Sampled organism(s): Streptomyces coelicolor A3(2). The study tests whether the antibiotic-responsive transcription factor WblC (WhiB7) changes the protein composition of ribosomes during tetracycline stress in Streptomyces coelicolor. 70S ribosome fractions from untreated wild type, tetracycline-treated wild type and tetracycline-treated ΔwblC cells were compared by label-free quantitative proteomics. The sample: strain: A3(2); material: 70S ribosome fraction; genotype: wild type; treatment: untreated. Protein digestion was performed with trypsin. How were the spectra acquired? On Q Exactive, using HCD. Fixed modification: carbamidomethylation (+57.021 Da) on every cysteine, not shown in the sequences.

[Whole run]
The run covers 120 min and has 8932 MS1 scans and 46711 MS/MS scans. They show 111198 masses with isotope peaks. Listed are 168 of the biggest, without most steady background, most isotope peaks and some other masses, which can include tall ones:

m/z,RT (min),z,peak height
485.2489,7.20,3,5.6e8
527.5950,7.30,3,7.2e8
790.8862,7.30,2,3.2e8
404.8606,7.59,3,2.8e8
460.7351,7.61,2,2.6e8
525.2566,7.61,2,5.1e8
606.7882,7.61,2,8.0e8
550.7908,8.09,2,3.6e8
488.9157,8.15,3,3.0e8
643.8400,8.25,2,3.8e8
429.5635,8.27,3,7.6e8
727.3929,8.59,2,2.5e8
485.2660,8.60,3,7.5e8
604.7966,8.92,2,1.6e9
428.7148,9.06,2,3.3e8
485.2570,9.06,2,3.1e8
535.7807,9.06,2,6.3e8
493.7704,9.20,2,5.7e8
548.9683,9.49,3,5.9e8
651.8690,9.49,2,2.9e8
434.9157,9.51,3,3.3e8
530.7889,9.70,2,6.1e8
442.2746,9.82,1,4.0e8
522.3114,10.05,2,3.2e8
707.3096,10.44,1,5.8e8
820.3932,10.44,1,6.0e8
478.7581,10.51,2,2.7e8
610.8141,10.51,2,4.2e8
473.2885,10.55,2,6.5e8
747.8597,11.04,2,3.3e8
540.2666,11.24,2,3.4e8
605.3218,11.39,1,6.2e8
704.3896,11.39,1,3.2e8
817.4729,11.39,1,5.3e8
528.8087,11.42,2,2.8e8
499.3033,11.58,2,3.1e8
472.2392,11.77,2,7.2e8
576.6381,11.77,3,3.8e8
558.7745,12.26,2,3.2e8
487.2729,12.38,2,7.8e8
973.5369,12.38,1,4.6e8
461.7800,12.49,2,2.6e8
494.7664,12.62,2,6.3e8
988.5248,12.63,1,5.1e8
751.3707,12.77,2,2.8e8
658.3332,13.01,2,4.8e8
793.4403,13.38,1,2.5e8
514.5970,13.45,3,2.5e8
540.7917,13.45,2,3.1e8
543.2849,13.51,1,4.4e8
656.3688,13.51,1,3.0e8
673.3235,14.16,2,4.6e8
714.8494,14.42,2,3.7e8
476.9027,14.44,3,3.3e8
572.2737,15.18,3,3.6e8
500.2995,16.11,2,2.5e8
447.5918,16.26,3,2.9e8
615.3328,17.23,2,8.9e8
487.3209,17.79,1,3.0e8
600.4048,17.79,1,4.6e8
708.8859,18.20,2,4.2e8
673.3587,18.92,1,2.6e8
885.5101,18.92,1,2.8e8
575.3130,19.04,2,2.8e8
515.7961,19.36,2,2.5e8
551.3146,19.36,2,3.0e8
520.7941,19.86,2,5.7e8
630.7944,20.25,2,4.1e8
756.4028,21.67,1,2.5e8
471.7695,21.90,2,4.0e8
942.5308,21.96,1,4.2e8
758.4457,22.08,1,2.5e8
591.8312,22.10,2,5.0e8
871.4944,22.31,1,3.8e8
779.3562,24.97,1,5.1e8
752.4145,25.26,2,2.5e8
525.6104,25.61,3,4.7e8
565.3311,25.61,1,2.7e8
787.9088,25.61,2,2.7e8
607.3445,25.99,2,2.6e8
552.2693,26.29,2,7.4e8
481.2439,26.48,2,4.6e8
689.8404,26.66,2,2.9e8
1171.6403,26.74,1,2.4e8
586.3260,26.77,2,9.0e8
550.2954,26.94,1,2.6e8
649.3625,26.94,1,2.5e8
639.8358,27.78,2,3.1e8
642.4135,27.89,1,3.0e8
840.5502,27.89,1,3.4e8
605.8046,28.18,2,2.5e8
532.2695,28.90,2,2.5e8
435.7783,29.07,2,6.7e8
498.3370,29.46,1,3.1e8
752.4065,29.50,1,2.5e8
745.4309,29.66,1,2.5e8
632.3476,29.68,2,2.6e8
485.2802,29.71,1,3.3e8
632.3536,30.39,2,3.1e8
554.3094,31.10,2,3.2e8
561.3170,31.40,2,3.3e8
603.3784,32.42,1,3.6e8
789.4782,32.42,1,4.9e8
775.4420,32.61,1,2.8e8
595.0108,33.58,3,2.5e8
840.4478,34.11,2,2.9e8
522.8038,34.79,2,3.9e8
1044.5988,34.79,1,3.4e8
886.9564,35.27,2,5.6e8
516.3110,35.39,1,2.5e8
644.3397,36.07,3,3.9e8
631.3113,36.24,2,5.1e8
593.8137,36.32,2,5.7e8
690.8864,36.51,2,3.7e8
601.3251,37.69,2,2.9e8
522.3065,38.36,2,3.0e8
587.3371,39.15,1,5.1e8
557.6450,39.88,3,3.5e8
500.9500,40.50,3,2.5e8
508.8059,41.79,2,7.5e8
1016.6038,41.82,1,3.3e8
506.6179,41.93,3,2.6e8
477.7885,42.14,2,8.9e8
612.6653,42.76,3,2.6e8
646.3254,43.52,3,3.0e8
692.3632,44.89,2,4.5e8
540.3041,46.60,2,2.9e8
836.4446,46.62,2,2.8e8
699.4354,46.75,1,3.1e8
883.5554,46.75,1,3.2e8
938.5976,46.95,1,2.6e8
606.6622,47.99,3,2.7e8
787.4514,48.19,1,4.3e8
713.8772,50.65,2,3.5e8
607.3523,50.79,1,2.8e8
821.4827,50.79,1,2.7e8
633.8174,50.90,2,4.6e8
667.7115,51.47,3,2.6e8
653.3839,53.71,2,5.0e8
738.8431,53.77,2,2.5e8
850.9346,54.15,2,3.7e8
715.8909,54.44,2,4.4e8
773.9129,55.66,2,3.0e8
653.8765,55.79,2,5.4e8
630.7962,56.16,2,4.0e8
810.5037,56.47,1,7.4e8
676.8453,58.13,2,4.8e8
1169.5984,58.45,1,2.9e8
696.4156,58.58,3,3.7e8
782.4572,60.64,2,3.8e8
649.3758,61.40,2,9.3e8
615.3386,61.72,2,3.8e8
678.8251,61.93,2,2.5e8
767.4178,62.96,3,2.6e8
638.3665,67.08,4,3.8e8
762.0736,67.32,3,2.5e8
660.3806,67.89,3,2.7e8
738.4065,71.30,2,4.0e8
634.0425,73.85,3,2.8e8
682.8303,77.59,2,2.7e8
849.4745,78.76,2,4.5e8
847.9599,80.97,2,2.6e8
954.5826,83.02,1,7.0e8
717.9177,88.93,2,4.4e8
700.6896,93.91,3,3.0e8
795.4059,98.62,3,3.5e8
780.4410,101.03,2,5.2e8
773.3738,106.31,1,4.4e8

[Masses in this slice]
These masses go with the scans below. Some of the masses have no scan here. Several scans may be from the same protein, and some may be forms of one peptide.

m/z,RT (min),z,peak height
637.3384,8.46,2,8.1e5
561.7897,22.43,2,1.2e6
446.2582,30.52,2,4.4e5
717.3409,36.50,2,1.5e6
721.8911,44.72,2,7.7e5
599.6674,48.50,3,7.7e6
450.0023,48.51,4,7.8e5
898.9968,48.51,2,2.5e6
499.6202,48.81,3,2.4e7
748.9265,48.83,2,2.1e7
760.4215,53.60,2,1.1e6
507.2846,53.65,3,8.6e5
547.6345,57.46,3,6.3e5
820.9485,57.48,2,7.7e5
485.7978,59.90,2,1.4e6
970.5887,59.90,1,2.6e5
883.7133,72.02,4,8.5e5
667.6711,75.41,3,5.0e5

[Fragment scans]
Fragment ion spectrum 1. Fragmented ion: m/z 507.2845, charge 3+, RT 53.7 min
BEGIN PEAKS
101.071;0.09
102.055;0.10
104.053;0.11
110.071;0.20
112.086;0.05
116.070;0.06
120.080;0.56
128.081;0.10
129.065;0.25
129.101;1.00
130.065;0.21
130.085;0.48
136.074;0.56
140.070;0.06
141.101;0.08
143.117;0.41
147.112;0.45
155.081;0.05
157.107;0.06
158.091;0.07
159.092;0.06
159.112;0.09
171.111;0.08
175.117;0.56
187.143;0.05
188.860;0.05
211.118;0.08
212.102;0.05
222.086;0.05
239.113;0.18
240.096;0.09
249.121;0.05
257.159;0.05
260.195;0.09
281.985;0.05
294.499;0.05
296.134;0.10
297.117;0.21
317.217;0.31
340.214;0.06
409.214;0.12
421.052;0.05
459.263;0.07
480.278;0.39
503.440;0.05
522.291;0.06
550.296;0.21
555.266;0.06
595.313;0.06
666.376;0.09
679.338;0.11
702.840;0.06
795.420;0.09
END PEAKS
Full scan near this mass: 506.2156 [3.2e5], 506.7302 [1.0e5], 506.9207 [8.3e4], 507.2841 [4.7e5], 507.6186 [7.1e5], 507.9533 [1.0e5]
Identified fragments: 147.112 -> y1+; 260.195 -> y2+; 317.217 -> y3+; 159.112 -> y3++; 480.278 -> y4+; 666.376 -> y6+; 795.420 -> y7+; 129.101 -> y1-H2O+; 130.085 -> y1-NH3+; 239.113 -> b2-H2O+; 240.096 -> b2-NH3+; 296.134 -> b3-H2O+; 297.117 -> b3-NH3+; 409.214 -> b4-H2O+; 595.313 -> b6-NH3+; 101.071 -> a1+; 102.055 -> imm(E); 136.074 -> imm(Y)
Interpretation: QQGLKGLESVYGLK
Assignment confidence: good
Alternatives: none found
Protein: Secreted substrate-binding protein (SCO6065, Q9X832)

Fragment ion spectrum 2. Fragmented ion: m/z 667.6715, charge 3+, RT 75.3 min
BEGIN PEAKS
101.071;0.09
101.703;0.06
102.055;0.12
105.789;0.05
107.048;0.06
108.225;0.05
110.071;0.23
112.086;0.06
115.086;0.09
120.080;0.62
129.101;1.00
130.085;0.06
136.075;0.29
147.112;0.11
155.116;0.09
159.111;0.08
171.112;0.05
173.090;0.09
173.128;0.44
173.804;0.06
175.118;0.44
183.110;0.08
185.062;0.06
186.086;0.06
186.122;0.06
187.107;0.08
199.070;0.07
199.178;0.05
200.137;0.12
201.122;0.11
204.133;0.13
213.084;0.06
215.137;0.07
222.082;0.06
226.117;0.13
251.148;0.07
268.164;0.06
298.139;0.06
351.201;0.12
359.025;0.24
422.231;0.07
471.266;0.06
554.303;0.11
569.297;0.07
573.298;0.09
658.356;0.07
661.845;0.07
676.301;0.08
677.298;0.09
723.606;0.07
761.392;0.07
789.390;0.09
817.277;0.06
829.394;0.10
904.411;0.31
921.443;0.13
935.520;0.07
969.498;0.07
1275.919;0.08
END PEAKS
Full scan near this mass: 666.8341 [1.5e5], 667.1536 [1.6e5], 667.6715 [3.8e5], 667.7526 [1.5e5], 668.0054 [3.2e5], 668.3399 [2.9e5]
Identified fragments: 147.112 -> y1+; 204.133 -> y2+; 351.201 -> y3+; 969.498 -> y9+; 676.301 -> b5+; 789.390 -> b6+; 904.411 -> b7+; 573.298 -> b9++; 129.101 -> y1-H2O+; 130.085 -> y1-NH3+; 186.122 -> y2-H2O+; 187.107 -> y2-NH3+; 761.392 -> a6+; 102.055 -> imm(E); 112.086 -> imm(R-NH3); 120.080 -> imm(F)
Interpretation: RFEENLDKLTADFAFGK
Assignment confidence: firm
Alternatives: none found
Protein: Co-chaperone DjlA N-terminal domain-containing protein (SCO3767, Q9F2L4)

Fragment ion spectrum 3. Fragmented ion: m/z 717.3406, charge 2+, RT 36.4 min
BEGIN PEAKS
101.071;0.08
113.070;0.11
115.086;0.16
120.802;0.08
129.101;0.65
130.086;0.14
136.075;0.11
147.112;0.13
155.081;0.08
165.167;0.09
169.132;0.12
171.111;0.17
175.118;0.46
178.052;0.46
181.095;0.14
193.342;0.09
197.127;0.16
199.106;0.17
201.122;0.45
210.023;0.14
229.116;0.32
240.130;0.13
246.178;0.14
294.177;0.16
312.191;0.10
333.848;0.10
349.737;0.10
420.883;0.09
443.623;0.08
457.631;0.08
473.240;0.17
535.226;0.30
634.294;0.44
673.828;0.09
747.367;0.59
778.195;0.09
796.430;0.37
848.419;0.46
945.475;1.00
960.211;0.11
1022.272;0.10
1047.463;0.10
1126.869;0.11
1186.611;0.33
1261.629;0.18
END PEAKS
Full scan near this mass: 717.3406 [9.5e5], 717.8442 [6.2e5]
Identified fragments: no ion series assigned
Interpretation: none found

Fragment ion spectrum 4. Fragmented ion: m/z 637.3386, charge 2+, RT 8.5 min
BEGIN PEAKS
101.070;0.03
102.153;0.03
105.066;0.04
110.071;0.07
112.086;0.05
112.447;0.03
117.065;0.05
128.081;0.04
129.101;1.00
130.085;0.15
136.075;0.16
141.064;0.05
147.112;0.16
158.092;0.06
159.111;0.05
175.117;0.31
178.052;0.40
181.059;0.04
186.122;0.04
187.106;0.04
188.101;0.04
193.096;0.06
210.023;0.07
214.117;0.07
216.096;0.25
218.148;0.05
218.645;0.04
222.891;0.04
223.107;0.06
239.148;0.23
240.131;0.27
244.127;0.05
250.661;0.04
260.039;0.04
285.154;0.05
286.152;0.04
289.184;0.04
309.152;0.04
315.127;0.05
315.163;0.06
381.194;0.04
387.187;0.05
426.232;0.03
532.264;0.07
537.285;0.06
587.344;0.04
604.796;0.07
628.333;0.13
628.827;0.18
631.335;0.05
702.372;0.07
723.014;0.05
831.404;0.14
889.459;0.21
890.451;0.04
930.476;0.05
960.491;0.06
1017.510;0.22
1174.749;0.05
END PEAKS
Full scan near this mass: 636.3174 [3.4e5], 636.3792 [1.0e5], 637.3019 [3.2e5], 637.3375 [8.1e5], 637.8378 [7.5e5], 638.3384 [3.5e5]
Identified fragments: 147.112 -> y1+; 218.148 -> y2+; 289.184 -> y3+; 532.264 -> y5+; 631.335 -> y6+; 702.372 -> y7+; 831.404 -> y8+; 930.476 -> y9+; 1017.510 -> y10+; 129.101 -> y1-H2O+; 130.085 -> y1-NH3+; 239.148 -> b2-H2O+; 240.131 -> b2-NH3+; 426.232 -> b4-NH3+; 101.070 -> a1+; 628.333 -> prec-H2O++; 628.827 -> prec-NH3++; 285.154 -> int AVN; 315.127 -> int NEA
Interpretation: QKSVEAVNEAAK
Assignment confidence: firm
Alternatives: none found
Protein: Secreted substrate-binding protein (SCO6065, Q9X832)

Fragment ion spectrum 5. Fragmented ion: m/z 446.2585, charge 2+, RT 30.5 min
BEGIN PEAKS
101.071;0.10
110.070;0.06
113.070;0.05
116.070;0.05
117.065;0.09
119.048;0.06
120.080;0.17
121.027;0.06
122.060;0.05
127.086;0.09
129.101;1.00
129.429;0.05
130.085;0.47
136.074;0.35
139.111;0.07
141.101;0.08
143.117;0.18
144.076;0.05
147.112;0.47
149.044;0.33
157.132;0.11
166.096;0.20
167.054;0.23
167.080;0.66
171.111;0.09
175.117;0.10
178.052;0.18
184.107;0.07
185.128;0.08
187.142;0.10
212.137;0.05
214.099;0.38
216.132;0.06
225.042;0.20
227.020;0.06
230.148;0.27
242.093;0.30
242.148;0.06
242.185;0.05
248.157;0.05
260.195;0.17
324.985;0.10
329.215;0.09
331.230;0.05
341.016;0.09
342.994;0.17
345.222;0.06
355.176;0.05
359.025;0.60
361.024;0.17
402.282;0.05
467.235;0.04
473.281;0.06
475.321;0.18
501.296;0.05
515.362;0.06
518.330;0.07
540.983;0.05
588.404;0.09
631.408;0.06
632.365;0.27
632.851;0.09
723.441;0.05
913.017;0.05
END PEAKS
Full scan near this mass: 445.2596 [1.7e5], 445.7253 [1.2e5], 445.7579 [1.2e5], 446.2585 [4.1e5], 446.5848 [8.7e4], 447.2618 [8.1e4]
Identified fragments: no ion series assigned
Interpretation: no confident match

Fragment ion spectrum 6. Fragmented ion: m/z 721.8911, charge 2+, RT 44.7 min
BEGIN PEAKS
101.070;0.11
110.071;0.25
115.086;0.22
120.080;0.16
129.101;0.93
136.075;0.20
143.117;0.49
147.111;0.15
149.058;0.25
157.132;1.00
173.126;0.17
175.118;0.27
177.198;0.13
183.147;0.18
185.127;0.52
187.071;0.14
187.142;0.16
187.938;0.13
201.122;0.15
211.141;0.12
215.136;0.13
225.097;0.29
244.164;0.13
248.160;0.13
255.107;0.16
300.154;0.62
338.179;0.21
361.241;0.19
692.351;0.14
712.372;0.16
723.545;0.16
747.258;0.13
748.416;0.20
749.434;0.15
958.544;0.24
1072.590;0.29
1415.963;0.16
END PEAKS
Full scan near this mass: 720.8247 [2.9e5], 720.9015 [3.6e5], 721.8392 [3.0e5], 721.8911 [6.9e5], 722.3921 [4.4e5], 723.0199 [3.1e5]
Identified fragments: 147.111 -> y1+; 248.160 -> y2+; 361.241 -> y3+; 748.416 -> y7+; 958.544 -> y9+; 1072.590 -> y11+; 185.127 -> b2+; 300.154 -> b3+; 129.101 -> y1-H2O+; 157.132 -> a2+; 101.070 -> imm(Q)
Interpretation: ALDAGGPLTQSALTK
Assignment confidence: firm
Alternatives: none found
Protein: Secreted substrate-binding protein (SCO6065, Q9X832)

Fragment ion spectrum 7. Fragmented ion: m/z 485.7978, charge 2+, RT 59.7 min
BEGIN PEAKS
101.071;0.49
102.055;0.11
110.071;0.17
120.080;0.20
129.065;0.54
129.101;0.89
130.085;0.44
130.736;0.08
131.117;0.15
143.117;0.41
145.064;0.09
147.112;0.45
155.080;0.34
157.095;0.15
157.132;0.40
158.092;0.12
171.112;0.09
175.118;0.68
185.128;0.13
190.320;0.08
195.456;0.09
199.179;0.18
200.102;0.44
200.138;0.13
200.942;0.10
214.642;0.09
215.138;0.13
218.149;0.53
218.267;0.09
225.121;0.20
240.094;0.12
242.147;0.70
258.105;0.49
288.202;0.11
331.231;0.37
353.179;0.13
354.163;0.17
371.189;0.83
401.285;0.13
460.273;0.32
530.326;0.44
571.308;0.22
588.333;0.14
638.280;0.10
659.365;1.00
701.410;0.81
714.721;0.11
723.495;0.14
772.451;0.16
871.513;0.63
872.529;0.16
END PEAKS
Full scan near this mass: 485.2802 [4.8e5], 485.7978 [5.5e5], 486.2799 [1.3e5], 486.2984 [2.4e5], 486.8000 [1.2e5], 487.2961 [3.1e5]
Identified fragments: 147.112 -> y1+; 218.149 -> y2+; 331.231 -> y3+; 460.273 -> y4+; 588.333 -> y5+; 701.410 -> y6+; 871.513 -> y8+; 157.095 -> b2+; 130.085 -> y1-NH3+; 200.138 -> y2-H2O+; 571.308 -> y5-NH3+; 129.101 -> a2+; 353.179 -> int LQE-H2O; 371.189 -> int LQE; 101.071 -> imm(Q); 102.055 -> imm(E)
Interpretation: VGILQEIAK
Assignment confidence: firm
Alternatives: none found
Protein: Co-chaperone DjlA N-terminal domain-containing protein (SCO3767, Q9F2L4)

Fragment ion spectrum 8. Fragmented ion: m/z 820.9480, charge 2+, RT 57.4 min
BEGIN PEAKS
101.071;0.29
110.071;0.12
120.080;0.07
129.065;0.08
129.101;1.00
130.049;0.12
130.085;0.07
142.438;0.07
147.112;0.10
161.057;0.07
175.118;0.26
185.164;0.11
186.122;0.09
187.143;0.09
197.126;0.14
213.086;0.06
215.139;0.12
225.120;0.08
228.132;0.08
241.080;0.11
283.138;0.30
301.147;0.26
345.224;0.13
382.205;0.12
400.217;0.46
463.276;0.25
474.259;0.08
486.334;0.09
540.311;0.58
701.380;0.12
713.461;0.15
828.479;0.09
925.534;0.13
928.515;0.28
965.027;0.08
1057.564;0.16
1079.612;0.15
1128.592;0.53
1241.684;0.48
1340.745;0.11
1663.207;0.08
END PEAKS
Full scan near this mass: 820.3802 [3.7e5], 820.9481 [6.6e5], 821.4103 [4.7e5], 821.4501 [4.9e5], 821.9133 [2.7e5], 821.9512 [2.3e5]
Identified fragments: 175.118 -> y1+; 345.224 -> y3+; 474.259 -> y4+; 701.380 -> y6+; 928.515 -> y8+; 1057.564 -> y9+; 1128.592 -> y10+; 1241.684 -> y11+; 1340.745 -> y12+; 301.147 -> b3+; 400.217 -> b4+; 283.138 -> b3-H2O+; 382.205 -> b4-H2O+; 186.122 -> int GK; 228.132 -> int NL
Interpretation: DGKVIAENLNIEGLR
Assignment confidence: firm
Alternatives: none found
Protein: Translation initiation factor IF-2 (infB, Q8CJQ8)

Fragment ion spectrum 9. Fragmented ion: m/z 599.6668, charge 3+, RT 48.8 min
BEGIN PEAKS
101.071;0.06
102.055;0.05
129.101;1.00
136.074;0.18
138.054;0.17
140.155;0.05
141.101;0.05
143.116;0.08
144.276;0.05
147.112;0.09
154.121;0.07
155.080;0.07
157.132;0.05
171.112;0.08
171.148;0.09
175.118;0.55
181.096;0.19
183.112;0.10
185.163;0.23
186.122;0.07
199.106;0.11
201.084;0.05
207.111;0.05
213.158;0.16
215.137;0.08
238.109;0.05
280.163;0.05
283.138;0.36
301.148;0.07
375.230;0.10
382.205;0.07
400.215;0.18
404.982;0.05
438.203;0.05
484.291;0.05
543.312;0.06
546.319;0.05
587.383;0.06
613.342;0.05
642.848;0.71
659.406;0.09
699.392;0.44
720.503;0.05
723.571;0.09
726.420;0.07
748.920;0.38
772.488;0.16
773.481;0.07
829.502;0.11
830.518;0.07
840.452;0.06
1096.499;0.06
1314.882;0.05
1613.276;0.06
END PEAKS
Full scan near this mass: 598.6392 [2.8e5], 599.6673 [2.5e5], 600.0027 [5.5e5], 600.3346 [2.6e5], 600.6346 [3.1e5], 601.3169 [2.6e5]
Compared with scan 8, this peptide measures about 156.10 Da heavier. Shared peaks include scan 8's b3+, b4+ and y1+.
Identified fragments: 175.118 -> y1+; 642.848 -> y11++; 699.392 -> y12++; 748.920 -> y13++; 301.148 -> b3+; 400.215 -> b4+; 484.291 -> y4-NH3+; 613.342 -> y5-NH3+; 726.420 -> y6-NH3+; 840.452 -> y7-NH3+; 283.138 -> b3-H2O+; 382.205 -> b4-H2O+; 143.116 -> int GL-CO; 171.112 -> int GL; 185.163 -> int VI-CO; 186.122 -> int GK; 201.084 -> int AE; 213.158 -> int VI; 102.055 -> imm(E)
Interpretation: DGKVIAENLNIEGLRR
Assignment confidence: good
Alternatives: none found
Protein: Translation initiation factor IF-2 (infB, Q8CJQ8)

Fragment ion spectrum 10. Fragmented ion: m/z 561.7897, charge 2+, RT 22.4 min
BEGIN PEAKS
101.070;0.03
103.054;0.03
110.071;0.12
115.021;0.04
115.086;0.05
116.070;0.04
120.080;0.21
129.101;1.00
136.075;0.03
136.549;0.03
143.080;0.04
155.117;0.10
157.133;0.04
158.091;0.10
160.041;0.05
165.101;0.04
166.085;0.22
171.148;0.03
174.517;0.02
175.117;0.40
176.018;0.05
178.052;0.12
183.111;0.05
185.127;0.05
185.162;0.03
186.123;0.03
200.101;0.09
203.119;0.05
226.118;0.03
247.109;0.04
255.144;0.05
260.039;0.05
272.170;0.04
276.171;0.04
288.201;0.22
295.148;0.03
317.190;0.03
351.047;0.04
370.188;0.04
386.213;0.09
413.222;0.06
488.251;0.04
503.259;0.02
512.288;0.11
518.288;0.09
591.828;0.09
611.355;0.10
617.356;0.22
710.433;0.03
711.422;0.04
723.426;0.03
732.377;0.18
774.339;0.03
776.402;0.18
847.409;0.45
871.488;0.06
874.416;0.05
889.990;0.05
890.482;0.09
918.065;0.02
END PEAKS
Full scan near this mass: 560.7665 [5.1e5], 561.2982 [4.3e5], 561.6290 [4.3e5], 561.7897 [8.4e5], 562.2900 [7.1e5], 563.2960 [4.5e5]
Identified fragments: 175.117 -> y1+; 288.201 -> y2+; 518.288 -> y4+; 617.356 -> y5+; 732.377 -> y6+; 847.409 -> y7+; 488.251 -> y8++; 276.171 -> b2+; 158.091 -> y1-NH3+; 120.080 -> imm(F)
Interpretation: FKDDVTEIR
Assignment confidence: firm
Alternatives: none found
Protein: Translation initiation factor IF-2 (infB, Q8CJQ8)

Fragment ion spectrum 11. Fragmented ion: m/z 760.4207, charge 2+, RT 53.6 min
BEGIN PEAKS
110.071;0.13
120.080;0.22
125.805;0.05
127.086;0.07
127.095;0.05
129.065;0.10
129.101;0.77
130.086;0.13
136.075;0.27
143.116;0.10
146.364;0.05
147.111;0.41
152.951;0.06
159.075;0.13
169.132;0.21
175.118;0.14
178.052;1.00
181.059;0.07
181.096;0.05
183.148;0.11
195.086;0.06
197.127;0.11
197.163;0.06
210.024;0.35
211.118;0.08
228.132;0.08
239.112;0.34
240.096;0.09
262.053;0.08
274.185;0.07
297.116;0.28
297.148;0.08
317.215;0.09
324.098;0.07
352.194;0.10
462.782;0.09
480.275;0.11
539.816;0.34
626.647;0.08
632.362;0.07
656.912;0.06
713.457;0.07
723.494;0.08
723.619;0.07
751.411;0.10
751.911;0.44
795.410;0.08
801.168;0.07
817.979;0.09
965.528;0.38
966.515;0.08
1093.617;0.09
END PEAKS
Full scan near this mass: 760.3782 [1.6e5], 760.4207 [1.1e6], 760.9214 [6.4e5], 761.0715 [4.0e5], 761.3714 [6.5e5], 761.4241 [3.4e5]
The same neutral mass as scan 1, in a different charge state and at about the same time. Recurring here: that scan's y1+, y3+, y4+ and y7+.
Identified fragments: 147.111 -> y1+; 317.215 -> y3+; 480.275 -> y4+; 795.410 -> y7+; 965.528 -> y9+; 1093.617 -> y10+; 632.362 -> y12++; 129.101 -> y1-H2O+; 130.086 -> y1-NH3+; 239.112 -> b2-H2O+; 240.096 -> b2-NH3+; 297.116 -> b3-NH3+; 751.411 -> prec-H2O++; 751.911 -> prec-NH3++; 136.075 -> imm(Y)
Interpretation: QQGLKGLESVYGLK
Assignment confidence: firm
Alternatives: none found
Protein: Secreted substrate-binding protein (SCO6065, Q9X832)

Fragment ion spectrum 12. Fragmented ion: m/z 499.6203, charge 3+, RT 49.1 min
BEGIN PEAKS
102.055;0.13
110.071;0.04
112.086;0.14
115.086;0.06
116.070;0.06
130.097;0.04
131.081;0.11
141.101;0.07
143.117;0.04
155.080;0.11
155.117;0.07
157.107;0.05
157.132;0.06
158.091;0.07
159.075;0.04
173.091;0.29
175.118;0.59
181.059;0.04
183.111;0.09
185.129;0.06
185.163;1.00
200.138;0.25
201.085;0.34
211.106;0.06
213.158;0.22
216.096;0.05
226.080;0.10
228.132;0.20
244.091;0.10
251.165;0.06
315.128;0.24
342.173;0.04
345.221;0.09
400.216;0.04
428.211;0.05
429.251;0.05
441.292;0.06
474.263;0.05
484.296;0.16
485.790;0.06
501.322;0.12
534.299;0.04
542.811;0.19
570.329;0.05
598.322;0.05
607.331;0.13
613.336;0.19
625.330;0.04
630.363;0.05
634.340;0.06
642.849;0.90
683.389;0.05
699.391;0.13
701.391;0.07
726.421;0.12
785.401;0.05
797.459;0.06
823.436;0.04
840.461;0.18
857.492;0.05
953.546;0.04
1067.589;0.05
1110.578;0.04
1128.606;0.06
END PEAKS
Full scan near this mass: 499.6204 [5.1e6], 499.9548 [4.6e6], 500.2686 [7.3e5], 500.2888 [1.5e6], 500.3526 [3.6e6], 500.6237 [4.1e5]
Compared with scan 9, the neutral mass is about 300.14 Da lighter. Shared peaks include scan 9's y1+, y11++ and y12++.
Identified fragments: 175.118 -> y1+; 501.322 -> y4+; 251.165 -> y4++; 630.363 -> y5+; 857.492 -> y7+; 429.251 -> y7++; 485.790 -> y8++; 542.811 -> y9++; 607.331 -> y10++; 642.849 -> y11++; 699.391 -> y12++; 213.158 -> b2+; 157.107 -> y1-H2O+; 158.091 -> y1-NH3+; 484.296 -> y4-NH3+; 613.336 -> y5-NH3+; 726.421 -> y6-NH3+; 840.461 -> y7-NH3+; 953.546 -> y8-NH3+; 1067.589 -> y9-NH3+; 534.299 -> y9-NH3++; 598.322 -> y10-H2O++; 634.340 -> y11-NH3++; 185.163 -> a2+; 157.132 -> int IA-CO; 173.091 -> int AE-CO; 185.129 -> int IA; 200.138 -> int NL-CO; 201.085 -> int AE; 216.096 -> int EN-CO; 226.080 -> int EN-H2O; 228.132 -> int NL; 244.091 -> int EN; 315.128 -> int AEN; 342.173 -> int NLN; 428.211 -> int IAEN; 102.055 -> imm(E); 112.086 -> imm(R-NH3)
Interpretation: VIAENLNIEGLRR
Assignment confidence: firm
Alternatives: none found
Protein: Translation initiation factor IF-2 (infB, Q8CJQ8)

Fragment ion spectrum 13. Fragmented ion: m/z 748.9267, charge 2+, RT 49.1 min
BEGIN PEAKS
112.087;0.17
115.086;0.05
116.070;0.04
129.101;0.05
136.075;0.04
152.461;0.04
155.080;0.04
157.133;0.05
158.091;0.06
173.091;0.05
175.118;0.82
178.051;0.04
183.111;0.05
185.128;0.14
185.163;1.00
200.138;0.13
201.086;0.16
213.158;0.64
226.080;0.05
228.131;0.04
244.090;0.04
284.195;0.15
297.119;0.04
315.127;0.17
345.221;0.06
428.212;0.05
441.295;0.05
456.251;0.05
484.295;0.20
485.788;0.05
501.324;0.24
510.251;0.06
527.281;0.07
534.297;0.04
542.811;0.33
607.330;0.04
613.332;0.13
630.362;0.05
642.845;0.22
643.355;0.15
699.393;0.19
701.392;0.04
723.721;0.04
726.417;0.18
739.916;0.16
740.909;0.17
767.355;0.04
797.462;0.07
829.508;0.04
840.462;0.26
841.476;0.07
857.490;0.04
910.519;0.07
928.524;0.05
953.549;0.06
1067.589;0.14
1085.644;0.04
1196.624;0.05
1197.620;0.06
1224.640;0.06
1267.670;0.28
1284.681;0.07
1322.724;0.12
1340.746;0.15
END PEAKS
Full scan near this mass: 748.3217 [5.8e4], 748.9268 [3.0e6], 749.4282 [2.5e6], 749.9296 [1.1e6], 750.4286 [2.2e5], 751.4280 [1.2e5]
The same neutral mass as scan 12, at another charge and at about the same time. Shared peaks include scan 12's y4+, y5+, y7+, y8++, y9++, y10++, y11++ and y12++.
Identified fragments: 175.118 -> y1+; 501.324 -> y4+; 630.362 -> y5+; 857.490 -> y7+; 485.788 -> y8++; 542.811 -> y9++; 607.330 -> y10++; 1284.681 -> y11+; 642.845 -> y11++; 699.393 -> y12++; 213.158 -> b2+; 284.195 -> b3+; 527.281 -> b5+; 1322.724 -> b12+; 158.091 -> y1-NH3+; 484.295 -> y4-NH3+; 613.332 -> y5-NH3+; 726.417 -> y6-NH3+; 840.462 -> y7-NH3+; 953.549 -> y8-NH3+; 1067.589 -> y9-NH3+; 534.297 -> y9-NH3++; 1196.624 -> y10-NH3+; 1267.670 -> y11-NH3+; 510.251 -> b5-NH3+; 185.163 -> a2+; 739.916 -> prec-H2O++; 157.133 -> int IA-CO; 173.091 -> int AE-CO; 185.128 -> int IA; 200.138 -> int NL-CO; 201.086 -> int AE; 226.080 -> int EN-H2O; 228.131 -> int NL; 244.090 -> int EN; 297.119 -> int AEN-H2O; 315.127 -> int AEN; 428.212 -> int IAEN; 456.251 -> int EGLR; 112.087 -> imm(R-NH3); 1197.620 -> y10-NH3+ 13C
Interpretation: VIAENLNIEGLRR
Assignment confidence: firm
Alternatives: none found
Protein: Translation initiation factor IF-2 (infB, Q8CJQ8)

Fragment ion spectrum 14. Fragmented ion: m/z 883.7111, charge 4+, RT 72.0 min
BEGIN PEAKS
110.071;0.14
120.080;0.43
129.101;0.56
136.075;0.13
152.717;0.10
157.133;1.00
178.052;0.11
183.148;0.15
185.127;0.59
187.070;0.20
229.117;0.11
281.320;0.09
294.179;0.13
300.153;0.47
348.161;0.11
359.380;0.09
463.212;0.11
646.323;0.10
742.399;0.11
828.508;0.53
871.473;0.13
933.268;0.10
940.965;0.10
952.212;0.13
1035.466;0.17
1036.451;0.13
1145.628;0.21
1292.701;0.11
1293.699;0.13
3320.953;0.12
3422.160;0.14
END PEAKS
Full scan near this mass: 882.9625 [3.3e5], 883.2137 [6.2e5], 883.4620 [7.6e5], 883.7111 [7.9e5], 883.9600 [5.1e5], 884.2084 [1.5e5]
Identified fragments: 828.508 -> y7+; 1145.628 -> y10+; 1292.701 -> y11+; 185.127 -> b2+; 300.153 -> b3+; 129.101 -> y1-H2O+; 157.133 -> a2+; 187.070 -> int DA; 229.117 -> int LD; 463.212 -> int DVFT; 120.080 -> imm(F); 1293.699 -> y11+ 13C
Interpretation: ALDAGGPLTQSALTKNDVQAADVFTTDPTIIKEK selected as M+3
Assignment confidence: speculative
Alternatives: ALDAGGPLTQSALTKN[+0.9840]DVQAADVFTTDPTIIKEK selected as M+2 (speculative); ALDAGGPLTQ[+0.9840]SALTKNDVQAADVFTTDPTIIKEK selected as M+2 (speculative); ALDAGGPLTQSALTKNDVQ[+0.9840]AADVFTTDPTIIKEK selected as M+2 (speculative)
Protein: Secreted substrate-binding protein (SCO6065, Q9X832), if the peptide is right

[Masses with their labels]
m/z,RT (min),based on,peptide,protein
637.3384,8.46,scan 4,QKSVEAVNEAAK,Secreted substrate-binding protein (Q9X832)
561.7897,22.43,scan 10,FKDDVTEIR,infB
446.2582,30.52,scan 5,not assigned,-
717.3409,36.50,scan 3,not assigned,-
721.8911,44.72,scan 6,ALDAGGPLTQSALTK,Secreted substrate-binding protein (Q9X832)
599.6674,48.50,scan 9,DGKVIAENLNIEGLRR,infB
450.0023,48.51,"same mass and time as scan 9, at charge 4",DGKVIAENLNIEGLRR,infB
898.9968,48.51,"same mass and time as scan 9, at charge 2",DGKVIAENLNIEGLRR,infB
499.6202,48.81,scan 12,VIAENLNIEGLRR,infB
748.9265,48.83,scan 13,VIAENLNIEGLRR,infB
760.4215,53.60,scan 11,QQGLKGLESVYGLK,Secreted substrate-binding protein (Q9X832)
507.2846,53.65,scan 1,QQGLKGLESVYGLK,Secreted substrate-binding protein (Q9X832)
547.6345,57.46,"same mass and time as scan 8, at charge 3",DGKVIAENLNIEGLR,infB
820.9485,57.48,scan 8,DGKVIAENLNIEGLR,infB
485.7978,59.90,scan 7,VGILQEIAK,Co-chaperone DjlA N-terminal domain-containing protein (Q9F2L4)
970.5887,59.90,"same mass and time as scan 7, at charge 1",VGILQEIAK,Co-chaperone DjlA N-terminal domain-containing protein (Q9F2L4)
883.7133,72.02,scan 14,ALDAGGPLTQSALTKNDVQAADVFTTDPTIIKEK selected as M+3 (only a guess),"Secreted substrate-binding protein (Q9X832), if the peptide is right"
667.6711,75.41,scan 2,RFEENLDKLTADFAFGK,Co-chaperone DjlA N-terminal domain-containing protein (Q9F2L4)

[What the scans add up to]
- Scans 1, 4, 6 and 11: 3 peptides of Secreted substrate-binding protein (SCO6065, Q9X832). These scans cover residues 123-134, 195-208 and 214-228 of its 320 residues. Scan 14 may belong here too.
- Scans 2 and 7: 2 peptides of Co-chaperone DjlA N-terminal domain-containing protein (SCO3767, Q9F2L4). These scans cover residues 77-102 of its 151 residues.
- Scans 8, 9, 10, 12 and 13: 4 peptides of Translation initiation factor IF-2 (infB, Q8CJQ8). These scans cover residues 977-1001 of its 1033 residues.